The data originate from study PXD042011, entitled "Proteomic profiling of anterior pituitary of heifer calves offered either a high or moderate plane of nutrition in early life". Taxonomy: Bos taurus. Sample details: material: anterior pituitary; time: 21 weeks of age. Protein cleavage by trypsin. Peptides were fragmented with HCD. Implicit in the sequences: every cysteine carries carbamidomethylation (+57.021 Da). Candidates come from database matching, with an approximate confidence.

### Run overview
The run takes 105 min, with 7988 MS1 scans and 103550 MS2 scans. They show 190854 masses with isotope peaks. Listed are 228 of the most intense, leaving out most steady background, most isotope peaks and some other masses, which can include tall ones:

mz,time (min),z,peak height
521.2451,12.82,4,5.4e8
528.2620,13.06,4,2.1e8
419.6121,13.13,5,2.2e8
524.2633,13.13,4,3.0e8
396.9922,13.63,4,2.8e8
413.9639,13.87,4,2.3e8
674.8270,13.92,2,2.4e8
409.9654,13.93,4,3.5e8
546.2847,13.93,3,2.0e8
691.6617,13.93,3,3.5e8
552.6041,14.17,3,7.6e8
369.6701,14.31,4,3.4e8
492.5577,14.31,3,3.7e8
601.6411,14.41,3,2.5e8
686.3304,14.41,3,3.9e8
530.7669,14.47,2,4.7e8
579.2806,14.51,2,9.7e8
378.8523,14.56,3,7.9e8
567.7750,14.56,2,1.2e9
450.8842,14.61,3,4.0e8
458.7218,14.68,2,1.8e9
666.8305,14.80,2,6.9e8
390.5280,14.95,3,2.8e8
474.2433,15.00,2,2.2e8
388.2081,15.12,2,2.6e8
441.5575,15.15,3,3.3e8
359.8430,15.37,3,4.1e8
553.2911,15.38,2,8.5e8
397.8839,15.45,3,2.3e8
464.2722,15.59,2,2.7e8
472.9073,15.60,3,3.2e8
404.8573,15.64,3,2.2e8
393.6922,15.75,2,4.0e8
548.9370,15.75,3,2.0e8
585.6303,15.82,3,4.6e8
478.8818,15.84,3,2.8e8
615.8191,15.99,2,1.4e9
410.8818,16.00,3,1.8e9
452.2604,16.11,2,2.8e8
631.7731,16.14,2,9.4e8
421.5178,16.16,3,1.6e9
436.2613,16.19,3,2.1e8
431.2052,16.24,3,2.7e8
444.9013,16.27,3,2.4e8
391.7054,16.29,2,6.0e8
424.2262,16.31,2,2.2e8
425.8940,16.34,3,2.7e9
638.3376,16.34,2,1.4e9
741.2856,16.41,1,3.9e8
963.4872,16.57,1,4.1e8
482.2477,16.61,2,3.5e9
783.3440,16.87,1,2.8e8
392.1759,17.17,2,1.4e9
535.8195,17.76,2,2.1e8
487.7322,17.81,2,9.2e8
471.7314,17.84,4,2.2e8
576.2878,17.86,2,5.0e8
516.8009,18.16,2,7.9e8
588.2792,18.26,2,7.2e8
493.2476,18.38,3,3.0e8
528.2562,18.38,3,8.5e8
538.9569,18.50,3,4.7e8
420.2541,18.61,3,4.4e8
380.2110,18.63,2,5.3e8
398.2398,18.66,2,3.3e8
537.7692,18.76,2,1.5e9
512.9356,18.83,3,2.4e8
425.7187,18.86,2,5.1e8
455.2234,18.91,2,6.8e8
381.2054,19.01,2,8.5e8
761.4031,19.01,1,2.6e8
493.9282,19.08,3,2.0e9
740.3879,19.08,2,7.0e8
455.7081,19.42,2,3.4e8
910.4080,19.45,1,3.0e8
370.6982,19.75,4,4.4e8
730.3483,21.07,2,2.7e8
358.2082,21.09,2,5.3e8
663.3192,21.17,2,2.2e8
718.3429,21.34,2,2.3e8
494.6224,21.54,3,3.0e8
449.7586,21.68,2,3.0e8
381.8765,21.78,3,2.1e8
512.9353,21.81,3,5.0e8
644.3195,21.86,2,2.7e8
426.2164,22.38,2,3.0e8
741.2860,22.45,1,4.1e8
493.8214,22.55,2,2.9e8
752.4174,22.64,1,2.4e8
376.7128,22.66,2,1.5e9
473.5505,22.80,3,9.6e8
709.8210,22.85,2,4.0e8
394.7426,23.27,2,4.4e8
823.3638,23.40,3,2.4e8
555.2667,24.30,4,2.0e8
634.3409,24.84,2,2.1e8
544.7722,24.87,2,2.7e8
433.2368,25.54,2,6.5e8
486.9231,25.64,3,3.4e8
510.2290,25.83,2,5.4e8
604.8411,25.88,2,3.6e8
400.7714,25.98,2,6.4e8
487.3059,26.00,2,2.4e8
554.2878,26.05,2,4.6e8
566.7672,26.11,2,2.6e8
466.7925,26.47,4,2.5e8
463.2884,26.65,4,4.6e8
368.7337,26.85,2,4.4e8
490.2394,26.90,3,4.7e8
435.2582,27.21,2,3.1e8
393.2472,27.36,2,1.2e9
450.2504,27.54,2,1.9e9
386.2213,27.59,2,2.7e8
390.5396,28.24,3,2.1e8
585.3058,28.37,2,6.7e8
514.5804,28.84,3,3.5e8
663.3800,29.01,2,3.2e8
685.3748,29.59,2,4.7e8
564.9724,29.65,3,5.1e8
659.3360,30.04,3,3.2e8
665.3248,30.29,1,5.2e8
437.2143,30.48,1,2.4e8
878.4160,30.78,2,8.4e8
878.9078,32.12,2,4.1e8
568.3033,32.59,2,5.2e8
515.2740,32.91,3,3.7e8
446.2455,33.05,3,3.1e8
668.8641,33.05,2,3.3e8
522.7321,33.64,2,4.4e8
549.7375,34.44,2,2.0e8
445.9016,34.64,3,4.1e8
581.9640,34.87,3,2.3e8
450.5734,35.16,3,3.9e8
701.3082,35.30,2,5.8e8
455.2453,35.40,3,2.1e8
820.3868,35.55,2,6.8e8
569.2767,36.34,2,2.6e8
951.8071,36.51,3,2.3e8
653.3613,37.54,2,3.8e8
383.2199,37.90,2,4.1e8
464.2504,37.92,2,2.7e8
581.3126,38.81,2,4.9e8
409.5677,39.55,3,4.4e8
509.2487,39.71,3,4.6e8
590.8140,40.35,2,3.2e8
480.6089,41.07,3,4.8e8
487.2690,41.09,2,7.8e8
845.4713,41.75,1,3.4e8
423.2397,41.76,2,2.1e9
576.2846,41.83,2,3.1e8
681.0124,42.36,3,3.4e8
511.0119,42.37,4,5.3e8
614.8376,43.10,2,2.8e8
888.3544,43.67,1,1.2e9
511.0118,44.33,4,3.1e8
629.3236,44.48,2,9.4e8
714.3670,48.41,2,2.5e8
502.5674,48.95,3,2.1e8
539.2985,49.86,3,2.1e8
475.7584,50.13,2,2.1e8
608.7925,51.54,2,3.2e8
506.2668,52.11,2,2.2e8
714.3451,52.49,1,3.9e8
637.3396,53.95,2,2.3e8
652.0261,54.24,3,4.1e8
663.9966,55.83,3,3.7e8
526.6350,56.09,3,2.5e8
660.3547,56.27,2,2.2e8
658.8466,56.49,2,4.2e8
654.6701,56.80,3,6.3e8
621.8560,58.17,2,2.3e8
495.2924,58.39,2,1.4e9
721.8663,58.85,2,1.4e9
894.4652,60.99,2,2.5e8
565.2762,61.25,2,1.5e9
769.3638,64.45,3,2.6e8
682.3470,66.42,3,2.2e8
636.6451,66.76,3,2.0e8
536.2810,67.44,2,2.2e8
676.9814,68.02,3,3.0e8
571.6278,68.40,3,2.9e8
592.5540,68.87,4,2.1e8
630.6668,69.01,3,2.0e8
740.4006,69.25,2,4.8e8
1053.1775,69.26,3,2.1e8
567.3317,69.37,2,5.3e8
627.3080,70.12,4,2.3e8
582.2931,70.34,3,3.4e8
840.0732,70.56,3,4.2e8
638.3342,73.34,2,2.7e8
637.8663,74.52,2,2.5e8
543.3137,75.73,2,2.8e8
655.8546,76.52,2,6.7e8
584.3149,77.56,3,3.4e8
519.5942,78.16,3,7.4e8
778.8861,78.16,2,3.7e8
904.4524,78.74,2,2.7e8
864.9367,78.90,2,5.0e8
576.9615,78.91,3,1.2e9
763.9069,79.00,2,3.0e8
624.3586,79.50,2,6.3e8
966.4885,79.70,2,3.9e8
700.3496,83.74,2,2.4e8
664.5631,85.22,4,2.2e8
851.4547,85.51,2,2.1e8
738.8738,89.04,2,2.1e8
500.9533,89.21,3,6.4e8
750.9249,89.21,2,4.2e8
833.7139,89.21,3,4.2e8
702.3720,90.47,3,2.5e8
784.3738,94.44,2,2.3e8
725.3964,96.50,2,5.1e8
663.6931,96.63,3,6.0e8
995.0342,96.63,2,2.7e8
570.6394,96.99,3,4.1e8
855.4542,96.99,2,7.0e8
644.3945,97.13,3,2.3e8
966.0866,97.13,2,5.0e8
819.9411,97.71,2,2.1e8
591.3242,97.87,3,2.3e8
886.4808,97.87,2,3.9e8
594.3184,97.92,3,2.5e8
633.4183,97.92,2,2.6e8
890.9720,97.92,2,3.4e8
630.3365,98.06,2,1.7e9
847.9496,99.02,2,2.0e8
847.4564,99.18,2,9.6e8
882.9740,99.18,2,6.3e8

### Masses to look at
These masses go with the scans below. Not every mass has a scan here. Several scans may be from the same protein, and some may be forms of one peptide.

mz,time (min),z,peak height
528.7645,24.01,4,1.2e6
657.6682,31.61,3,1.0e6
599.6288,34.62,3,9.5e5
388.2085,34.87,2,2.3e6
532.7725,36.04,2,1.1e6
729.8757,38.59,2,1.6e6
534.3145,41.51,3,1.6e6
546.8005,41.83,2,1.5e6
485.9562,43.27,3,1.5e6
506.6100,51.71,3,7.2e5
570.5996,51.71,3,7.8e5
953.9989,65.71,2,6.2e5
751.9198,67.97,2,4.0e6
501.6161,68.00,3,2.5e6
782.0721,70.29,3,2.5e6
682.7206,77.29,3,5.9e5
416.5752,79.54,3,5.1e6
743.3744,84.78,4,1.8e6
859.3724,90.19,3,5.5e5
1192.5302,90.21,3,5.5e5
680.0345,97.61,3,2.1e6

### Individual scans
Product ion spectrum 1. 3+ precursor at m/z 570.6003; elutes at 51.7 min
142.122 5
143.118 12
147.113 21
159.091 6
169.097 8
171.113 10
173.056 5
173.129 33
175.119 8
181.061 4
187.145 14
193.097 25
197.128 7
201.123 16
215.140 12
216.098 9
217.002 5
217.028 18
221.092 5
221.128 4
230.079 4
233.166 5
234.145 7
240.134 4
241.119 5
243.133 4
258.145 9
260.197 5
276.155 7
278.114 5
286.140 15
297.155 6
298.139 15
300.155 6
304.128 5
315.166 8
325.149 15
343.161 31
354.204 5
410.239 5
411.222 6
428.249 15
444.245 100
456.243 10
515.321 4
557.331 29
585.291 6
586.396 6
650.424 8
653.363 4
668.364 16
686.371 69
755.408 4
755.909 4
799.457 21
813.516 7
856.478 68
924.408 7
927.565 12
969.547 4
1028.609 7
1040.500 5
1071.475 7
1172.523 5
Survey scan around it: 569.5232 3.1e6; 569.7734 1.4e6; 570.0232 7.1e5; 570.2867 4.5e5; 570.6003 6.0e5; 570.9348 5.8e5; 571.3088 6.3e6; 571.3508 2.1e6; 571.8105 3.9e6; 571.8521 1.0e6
Sequence: GYGFITFSDSECAKK
Confidence: fair, 75%
Not ruled out: anything else [speculative, 25%]
Peak identities:
147.113,y1
193.097,a2
221.092,b2
278.114,b3
924.408,y8
1071.475,y9
1172.523,y10

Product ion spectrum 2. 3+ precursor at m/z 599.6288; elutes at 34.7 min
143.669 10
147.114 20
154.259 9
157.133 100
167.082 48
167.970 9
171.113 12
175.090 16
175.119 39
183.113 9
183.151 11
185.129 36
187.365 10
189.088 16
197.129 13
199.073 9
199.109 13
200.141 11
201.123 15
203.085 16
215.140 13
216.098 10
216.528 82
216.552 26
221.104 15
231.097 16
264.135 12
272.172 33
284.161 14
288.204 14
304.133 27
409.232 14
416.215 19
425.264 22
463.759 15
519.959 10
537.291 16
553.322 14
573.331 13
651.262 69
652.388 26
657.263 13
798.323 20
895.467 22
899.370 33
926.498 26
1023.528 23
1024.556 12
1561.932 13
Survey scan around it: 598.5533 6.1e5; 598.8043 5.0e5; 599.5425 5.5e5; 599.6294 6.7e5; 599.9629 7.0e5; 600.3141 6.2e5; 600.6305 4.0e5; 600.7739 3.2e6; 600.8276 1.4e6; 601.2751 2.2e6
Sequence: QMENTAVQNEVQHLR
Confidence: firm, 99%
Not ruled out: none
Peak identities:
175.119,y1
288.204,y2
425.264,y3
553.322,y4
652.388,y5
657.263,b6-H2O
895.467,y7
1023.528,y8

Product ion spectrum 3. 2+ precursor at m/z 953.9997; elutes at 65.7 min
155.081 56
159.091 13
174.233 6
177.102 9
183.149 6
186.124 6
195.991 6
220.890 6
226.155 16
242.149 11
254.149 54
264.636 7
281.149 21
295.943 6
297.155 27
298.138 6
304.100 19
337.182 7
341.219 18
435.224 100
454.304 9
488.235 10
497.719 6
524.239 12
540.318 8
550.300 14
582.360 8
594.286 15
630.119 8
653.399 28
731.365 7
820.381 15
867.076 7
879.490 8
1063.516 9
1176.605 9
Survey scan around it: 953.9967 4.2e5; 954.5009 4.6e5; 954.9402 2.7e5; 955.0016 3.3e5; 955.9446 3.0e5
Sequence: LVQLAGAPEPAEPAQPGVY
Confidence: good, 90%
Not ruled out: none
Peak identities:
242.149,LAG internal
254.149,PGV internal
281.149,y2
297.155,PAQ internal
298.138,APE internal
341.219,b3
435.224,y4
454.304,b4
550.300,PAQPGV internal
582.360,b6
594.286,PAEPAQ internal
653.399,b7
731.365,y7
879.490,b9
1176.605,b12

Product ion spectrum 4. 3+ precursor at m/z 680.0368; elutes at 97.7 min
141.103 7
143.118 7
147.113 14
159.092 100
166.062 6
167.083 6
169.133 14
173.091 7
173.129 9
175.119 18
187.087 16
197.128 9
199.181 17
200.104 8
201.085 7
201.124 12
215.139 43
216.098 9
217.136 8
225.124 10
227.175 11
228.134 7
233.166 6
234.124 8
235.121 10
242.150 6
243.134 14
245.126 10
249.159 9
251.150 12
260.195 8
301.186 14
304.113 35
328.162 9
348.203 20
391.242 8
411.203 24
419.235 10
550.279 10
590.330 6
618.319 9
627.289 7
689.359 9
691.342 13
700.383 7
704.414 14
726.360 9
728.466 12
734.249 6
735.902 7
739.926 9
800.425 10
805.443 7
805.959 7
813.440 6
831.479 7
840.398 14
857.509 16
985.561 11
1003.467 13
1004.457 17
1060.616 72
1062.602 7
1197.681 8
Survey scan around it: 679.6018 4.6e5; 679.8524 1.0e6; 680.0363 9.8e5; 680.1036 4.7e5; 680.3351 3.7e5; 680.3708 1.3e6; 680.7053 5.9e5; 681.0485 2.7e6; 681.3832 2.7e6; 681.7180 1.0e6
Sequence: ELWMAPLHPFLLQSISR
Confidence: firm, 99%
Not ruled out: none
Peak identities:
159.092,W immonium
175.119,y1
215.139,a2
225.124,b2-H2O
243.134,b2
245.126,y2-NH3
348.203,PLH internal
411.203,b3-H2O
590.330,y5
704.414,y12^2+
739.926,y13^2+
805.443,y14^2+
1060.616,y9
1197.681,y10

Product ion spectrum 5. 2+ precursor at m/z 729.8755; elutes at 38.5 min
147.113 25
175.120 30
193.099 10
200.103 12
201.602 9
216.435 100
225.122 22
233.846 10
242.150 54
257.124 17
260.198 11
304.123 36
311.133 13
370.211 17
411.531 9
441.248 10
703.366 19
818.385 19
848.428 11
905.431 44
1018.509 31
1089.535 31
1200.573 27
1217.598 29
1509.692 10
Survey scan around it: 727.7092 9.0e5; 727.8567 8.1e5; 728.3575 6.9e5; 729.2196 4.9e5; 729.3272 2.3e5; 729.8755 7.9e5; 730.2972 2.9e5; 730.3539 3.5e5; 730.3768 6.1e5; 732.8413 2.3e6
Sequence: LQQALSDAENEIK
Confidence: firm, 99%
Not ruled out: none
Peak identities:
147.113,y1
200.103,QA internal
225.122,b2-NH3
242.150,b2
257.124,QQ internal
260.198,y2
370.211,b3
441.248,b4
703.366,y6
818.385,y7
905.431,y8
1018.509,y9
1089.535,y10
1200.573,y11-NH3
1217.598,y11

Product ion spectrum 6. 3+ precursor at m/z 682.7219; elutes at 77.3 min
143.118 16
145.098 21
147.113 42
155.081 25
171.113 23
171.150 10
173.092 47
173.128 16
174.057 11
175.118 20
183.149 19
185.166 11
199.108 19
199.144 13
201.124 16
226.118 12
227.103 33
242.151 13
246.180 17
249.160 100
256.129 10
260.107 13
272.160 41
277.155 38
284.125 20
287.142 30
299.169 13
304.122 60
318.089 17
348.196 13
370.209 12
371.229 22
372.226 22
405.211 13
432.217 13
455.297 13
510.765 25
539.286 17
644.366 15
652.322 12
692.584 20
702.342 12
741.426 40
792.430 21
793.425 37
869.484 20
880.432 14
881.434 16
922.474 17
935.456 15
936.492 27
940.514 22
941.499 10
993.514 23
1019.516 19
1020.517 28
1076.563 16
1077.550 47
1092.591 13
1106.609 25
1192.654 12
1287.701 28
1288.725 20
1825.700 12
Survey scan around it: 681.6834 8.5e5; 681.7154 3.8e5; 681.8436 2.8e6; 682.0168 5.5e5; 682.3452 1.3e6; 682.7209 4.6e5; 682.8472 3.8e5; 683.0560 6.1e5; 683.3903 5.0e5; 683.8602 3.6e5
Sequence: YLAGLGALPLHAQPLVGAER
Confidence: firm, 99%
Not ruled out: none
Peak identities:
175.118,y1
242.151,LAG internal
249.160,a2
277.155,b2
299.169,AGLG internal
348.196,b3
405.211,b4
432.217,y4
539.286,y10^2+
644.366,y6
741.426,y7
869.484,y8
940.514,y9
1106.609,b11
1287.701,y12
1288.725,b13-NH3
Probable second peptide in the scan: TAVVIDLGEAFTK (2+, m/z 682.38): y1 147.113, b2 173.092, b3 272.160, b4 371.229, y6 652.322, y8 880.432, y9 993.514, y10 1092.591

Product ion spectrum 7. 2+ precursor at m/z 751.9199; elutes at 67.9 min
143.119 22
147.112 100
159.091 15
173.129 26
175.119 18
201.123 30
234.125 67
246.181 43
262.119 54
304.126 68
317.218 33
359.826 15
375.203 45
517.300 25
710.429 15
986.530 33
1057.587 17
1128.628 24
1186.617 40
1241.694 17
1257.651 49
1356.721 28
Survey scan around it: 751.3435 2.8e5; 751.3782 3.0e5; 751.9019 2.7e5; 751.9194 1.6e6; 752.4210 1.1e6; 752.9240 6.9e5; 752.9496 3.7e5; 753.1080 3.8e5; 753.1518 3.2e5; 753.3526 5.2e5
Sequence: NFLAVLRGDAEAVK
Confidence: firm, 99%
Not ruled out: none
Peak identities:
147.112,y1
234.125,a2
246.181,y2
262.119,b2
317.218,y3
375.203,b3
517.300,y5
986.530,b9
1057.587,b10
1128.628,y11
1186.617,b11
1257.651,b12
1356.721,b13

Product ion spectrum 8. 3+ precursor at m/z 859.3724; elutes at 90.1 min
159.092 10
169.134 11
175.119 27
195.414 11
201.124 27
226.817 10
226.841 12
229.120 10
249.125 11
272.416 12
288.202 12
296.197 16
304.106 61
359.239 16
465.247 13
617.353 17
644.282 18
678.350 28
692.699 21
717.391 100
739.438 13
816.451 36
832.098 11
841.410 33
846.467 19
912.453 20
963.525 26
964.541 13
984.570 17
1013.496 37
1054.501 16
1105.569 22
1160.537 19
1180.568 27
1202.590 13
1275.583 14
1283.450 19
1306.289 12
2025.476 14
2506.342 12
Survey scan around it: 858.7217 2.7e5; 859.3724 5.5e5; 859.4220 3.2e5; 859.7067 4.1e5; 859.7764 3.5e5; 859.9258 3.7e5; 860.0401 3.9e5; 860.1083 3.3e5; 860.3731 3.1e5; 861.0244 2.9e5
Sequence: CFGPSICCGDELGCFVGTAEALR
Confidence: good, 90%
Not ruled out: none
Peak identities:
175.119,y1
288.202,y2
359.239,y3
644.282,b6-H2O
717.391,y7
816.451,y8
963.525,y9
1180.568,y11
1283.450,b11

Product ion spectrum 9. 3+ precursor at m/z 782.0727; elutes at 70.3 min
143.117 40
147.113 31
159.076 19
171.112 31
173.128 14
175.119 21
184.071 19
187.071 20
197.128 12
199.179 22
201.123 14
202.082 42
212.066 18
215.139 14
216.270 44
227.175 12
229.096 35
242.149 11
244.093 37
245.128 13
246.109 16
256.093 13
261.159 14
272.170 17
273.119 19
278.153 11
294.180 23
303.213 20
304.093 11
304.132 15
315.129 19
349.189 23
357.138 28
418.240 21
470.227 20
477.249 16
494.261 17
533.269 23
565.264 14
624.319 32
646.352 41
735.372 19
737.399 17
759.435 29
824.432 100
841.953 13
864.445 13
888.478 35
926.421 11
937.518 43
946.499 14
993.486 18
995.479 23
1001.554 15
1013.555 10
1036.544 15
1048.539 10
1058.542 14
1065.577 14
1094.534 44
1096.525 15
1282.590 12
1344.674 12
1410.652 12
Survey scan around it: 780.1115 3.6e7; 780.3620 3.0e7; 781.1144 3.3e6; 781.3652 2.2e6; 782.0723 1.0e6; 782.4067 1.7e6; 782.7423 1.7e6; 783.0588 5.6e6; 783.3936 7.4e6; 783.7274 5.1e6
Sequence: NNSELSVQKDDILEILDDRK
Confidence: firm, 99%
Not ruled out: none
Peak identities:
147.113,y1
212.066,b2-NH3
229.096,b2
303.213,y2
418.240,y3
533.269,y4
646.352,y5
759.435,y6
841.953,y14-NH3^2+
888.478,y7
1001.554,y8
Probable second peptide in the scan: AVTGYKDPYTGEQISLFQAMK (3+, m/z 783.06): b2 171.112, y2 278.153, y3 349.189, y4 477.249, y5 624.319, y6 737.399, y7 824.432, y8 937.518, b9 995.479, y9 1065.577, b10 1096.525, b12 1282.590, b13 1410.652

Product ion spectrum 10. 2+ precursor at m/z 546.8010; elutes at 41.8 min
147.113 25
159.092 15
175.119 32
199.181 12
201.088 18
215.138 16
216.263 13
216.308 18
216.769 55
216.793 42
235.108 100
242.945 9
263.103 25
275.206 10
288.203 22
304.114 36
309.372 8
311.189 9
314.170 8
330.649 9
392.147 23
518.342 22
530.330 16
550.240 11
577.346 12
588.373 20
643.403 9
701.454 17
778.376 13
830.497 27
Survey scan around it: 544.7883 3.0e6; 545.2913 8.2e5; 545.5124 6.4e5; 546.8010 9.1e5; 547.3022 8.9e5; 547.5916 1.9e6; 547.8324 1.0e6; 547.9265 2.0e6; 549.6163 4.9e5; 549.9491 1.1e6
Sequence: DFEIAELKK
Confidence: firm, 99%
Not ruled out: none
Peak identities:
147.113,y1
235.108,a2
263.103,b2
275.206,y2
314.170,EIA internal
392.147,b3
588.373,y5
701.454,y6
830.497,y7

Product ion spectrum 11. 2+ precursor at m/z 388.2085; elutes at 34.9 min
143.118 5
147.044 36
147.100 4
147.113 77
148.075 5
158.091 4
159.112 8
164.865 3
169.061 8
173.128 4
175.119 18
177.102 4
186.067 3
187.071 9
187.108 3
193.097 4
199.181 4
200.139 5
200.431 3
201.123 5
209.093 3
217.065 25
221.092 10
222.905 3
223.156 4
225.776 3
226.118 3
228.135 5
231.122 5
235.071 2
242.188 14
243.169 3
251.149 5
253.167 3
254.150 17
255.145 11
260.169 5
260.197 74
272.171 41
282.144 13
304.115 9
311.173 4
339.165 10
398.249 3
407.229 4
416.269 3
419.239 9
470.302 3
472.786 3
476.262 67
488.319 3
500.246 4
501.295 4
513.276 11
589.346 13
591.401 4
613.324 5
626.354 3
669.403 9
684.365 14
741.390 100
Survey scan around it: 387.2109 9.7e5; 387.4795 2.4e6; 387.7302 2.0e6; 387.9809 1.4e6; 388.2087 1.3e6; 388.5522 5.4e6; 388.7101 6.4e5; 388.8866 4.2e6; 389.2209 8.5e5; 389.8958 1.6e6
Sequence: EGIGFPR
Confidence: firm, 99%
Not ruled out: none
Peak identities:
158.091,y1-NH3
169.061,b2-H2O
175.119,y1
187.071,b2
228.135,GIG internal
255.145,y2-NH3
272.171,y2
282.144,b3-H2O
339.165,b4-H2O
419.239,y3
476.262,y4
589.346,y5

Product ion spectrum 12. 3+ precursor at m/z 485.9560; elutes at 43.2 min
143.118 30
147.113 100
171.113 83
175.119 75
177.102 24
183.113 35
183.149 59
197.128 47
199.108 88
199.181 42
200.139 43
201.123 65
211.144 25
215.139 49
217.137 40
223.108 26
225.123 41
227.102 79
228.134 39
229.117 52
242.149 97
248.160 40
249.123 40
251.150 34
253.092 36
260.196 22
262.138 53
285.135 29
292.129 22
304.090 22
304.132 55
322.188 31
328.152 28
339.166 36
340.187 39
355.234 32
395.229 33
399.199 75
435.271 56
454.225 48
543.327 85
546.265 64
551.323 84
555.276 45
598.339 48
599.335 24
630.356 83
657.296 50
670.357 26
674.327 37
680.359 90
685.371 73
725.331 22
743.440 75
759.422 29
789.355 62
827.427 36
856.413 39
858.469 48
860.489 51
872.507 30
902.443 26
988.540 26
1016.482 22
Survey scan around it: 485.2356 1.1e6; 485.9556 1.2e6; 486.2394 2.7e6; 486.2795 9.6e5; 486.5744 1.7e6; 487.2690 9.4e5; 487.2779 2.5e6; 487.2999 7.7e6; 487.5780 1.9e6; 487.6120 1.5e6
Sequence: IQLLQSLQEQKK
Confidence: good, 90%
Not ruled out: none
Peak identities:
147.113,y1
225.123,b2-NH3
242.149,b2
355.234,b3
551.323,y9^2+
860.489,y7
988.540,y8
Probable second peptide in the scan: TPELNLDQFHDK (3+, m/z 486.24): b2 199.108, y2 262.138, b3 328.152, y3 399.199, y4 546.265, b5 555.276, y5 674.327, y6 789.355, y7 902.443, y8 1016.482

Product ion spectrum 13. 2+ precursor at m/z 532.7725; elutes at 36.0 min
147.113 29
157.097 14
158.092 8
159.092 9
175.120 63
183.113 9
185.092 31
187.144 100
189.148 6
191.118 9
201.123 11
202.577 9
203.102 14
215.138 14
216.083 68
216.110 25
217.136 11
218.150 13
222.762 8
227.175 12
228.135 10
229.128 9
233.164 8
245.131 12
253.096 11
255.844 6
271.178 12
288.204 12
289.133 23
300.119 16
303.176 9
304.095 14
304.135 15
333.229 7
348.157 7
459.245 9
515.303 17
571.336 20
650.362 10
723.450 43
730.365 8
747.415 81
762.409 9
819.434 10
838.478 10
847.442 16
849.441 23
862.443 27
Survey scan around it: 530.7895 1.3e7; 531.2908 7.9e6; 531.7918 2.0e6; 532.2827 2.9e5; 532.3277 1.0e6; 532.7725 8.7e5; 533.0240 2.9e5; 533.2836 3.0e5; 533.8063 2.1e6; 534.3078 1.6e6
Sequence: TTDPNTLFR
Confidence: good, 95%
Not ruled out: none
Peak identities:
158.092,y1-NH3
175.120,y1
185.092,b2-H2O
203.102,b2
300.119,b3-H2O
650.362,y5
747.415,y6
862.443,y7

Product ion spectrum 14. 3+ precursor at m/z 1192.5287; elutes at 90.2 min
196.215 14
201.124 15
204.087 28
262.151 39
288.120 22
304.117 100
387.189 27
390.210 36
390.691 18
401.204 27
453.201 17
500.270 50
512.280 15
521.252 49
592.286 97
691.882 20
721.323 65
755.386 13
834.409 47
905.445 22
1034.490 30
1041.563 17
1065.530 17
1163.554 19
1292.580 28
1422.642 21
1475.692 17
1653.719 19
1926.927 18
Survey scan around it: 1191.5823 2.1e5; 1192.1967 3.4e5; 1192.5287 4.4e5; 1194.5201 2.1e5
Sequence: VTDALPEPEPLGAMAASEDEEEEEEALEAMQSR via the M+2 peak
Confidence: good, 90%
Not ruled out: none
Peak identities:
201.124,b2
262.151,y2
288.120,TDA internal
387.189,b4
390.210,y3
401.204,TDAL internal
453.201,PEPE internal
500.270,b5
521.252,y4
592.286,y5
721.323,y6
834.409,y7
905.445,y8
1034.490,y9
1163.554,y10
1292.580,y11

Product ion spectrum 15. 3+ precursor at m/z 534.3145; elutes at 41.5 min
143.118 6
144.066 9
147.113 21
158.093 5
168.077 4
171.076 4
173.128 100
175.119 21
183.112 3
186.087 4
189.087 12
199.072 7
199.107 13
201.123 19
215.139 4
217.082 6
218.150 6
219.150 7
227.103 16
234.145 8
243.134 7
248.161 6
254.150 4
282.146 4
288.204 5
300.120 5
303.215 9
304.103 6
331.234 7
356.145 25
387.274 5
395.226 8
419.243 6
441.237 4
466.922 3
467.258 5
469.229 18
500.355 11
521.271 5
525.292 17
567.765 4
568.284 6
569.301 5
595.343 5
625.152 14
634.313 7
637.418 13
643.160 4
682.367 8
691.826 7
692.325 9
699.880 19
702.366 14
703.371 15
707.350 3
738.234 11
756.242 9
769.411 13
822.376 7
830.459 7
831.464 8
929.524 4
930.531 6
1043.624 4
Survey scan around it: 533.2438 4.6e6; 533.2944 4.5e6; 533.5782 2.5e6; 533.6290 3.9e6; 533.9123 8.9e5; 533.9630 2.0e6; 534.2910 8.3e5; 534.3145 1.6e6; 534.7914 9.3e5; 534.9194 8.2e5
Sequence: no confident match

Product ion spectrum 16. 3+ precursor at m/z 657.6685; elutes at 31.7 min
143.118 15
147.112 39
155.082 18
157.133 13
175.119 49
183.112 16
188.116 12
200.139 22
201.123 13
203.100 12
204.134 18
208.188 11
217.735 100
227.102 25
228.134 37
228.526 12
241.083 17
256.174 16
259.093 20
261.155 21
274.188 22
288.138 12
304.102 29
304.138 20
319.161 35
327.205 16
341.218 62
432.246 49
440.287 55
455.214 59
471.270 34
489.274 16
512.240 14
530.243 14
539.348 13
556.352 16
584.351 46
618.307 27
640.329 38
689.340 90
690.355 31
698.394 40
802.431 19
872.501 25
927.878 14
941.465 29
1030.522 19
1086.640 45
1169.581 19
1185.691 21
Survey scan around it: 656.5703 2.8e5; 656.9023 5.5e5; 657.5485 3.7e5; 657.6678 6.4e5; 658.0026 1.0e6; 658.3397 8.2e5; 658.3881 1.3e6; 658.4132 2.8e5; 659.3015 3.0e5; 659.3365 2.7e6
Sequence: RLSNLNQDNNLAEDNLK
Confidence: firm, 99%
Not ruled out: none
Peak identities:
147.112,y1
471.270,b4
489.274,y4
556.352,a5
584.351,b5
618.307,y5
689.340,y6
698.394,b6
802.431,y7
941.465,b8
1030.522,y9
1169.581,b10

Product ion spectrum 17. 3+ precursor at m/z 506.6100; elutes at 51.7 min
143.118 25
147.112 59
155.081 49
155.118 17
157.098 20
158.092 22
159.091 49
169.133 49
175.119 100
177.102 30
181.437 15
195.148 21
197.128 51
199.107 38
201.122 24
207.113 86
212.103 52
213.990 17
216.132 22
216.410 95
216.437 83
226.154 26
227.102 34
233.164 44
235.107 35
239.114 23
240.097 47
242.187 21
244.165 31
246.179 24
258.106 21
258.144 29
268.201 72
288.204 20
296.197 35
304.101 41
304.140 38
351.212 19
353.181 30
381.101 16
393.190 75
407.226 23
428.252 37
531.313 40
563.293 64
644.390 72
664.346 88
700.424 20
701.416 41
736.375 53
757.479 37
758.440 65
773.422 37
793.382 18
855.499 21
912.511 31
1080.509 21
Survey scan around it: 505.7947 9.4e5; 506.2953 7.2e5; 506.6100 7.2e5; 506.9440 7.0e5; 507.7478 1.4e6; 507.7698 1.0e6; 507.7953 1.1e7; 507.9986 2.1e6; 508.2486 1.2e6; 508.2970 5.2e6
Sequence: IKPVTWETGISMR
Confidence: firm, 99%
Not ruled out: none
Peak identities:
158.092,y1-NH3
159.091,W immonium
175.119,y1
242.187,b2
258.144,GIS internal
393.190,y3
563.293,y5
664.346,y6
793.382,y7
1080.509,y9

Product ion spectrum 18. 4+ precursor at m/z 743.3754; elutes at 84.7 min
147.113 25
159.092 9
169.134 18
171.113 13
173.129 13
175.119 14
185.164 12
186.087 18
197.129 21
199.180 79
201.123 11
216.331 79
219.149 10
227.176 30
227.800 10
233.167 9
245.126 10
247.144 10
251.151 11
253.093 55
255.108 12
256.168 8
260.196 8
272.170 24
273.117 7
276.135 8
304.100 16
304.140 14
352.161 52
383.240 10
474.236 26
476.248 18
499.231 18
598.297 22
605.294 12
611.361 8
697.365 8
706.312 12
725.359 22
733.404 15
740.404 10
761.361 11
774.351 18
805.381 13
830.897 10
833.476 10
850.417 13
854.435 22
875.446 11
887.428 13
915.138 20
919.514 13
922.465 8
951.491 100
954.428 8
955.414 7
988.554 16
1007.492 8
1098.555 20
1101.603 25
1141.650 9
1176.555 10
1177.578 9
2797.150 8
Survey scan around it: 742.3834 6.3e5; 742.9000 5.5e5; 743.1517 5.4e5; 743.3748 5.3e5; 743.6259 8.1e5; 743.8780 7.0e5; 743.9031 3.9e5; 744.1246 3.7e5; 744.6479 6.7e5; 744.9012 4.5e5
Sequence: DHVFVYFTDHGATGILVFPNEDLHVK
Confidence: firm, 99%
Not ruled out: none
Peak identities:
147.113,y1
253.093,b2
352.161,b3
383.240,y3
476.248,y8^2+
499.231,b4
598.297,b5
706.312,PNEDLH internal
761.361,b6
774.351,b14^2+
830.897,b15^2+
854.435,y7
887.428,b16^2+
951.491,y8
1098.555,y9

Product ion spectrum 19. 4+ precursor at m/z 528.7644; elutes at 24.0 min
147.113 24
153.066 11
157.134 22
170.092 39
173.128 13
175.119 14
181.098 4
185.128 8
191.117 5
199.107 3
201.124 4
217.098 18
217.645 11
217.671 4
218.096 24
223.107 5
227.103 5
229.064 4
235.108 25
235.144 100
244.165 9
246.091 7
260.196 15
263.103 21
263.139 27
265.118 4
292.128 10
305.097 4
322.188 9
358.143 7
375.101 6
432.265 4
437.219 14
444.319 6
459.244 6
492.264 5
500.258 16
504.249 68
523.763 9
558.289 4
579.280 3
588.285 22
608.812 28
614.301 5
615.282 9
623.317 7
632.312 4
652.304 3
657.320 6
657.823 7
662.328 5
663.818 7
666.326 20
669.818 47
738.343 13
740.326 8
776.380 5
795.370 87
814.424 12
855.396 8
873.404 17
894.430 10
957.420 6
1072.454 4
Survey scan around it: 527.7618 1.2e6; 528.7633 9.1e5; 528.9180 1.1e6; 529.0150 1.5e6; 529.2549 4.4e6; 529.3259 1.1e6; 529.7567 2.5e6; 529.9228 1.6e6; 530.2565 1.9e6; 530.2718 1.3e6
Sequence: RKPDTSTPESFKDTAEFR
Confidence: good, 90%
Not ruled out: none
Peak identities:
175.119,y1
322.188,y2
504.249,y4-H2O
623.317,y5
663.818,y11^2+
738.343,y6

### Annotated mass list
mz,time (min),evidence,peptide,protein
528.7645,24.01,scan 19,RKPDTSTPESFKDTAEFR,TRIP11
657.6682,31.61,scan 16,RLSNLNQDNNLAEDNLK,TRIP11
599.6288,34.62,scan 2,QMENTAVQNEVQHLR,TRIP11
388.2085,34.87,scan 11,EGIGFPR,AVP
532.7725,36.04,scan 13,TTDPNTLFR,RASAL1
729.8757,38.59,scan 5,LQQALSDAENEIK,TRIP11
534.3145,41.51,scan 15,unknown,-
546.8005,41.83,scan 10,DFEIAELKK,TRIP11
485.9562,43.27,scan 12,IQLLQSLQEQKK,TRIP11
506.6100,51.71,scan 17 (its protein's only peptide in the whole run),IKPVTWETGISMR,NRP1 (rests on one peptide)
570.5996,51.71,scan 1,GYGFITFSDSECAKK (uncertain),"RBM39, if the peptide is right"
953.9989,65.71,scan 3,LVQLAGAPEPAEPAQPGVY,AVP
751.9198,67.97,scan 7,NFLAVLRGDAEAVK,LGMN
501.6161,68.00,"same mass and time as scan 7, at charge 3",NFLAVLRGDAEAVK,LGMN
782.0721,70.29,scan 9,NNSELSVQKDDILEILDDRK,EPS8
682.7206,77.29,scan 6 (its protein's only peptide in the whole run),YLAGLGALPLHAQPLVGAER,HDAC4 (rests on one peptide)
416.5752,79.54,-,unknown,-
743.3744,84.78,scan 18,DHVFVYFTDHGATGILVFPNEDLHVK,LGMN
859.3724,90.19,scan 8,CFGPSICCGDELGCFVGTAEALR,AVP (or a close relative)
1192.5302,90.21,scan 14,VTDALPEPEPLGAMAASEDEEEEEEALEAMQSR via the M+2 peak,CHMP3
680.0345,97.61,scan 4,ELWMAPLHPFLLQSISR,RASAL1

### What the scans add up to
- Scans 2, 5, 10, 12, 16 and 19: 6 peptides of Thyroid hormone receptor interactor 11 (TRIP11, A0A3Q1MQ84). These scans cover residues 389-418, 771-779, 926-937, 1553-1567 and 1891-1908 of its 1975 residues.
- Scans 3, 8 and 11: 3 peptides of Arginine vasopressin (AVP, A0A3Q1LXY0). These scans cover residues 68-90, 134-140 and 164-182 of its 182 residues. 1 of the peptides could also come from a close relative.
- Scans 4 and 13: 2 peptides of RAS protein activator like 1 (RASAL1, A0A3Q1N802). These scans cover residues 358-366 and 545-561 of its 837 residues.
- Scans 7 and 18: 2 peptides of Legumain (LGMN, Q95M12). These scans cover residues 112-125 and 139-164 of its 433 residues.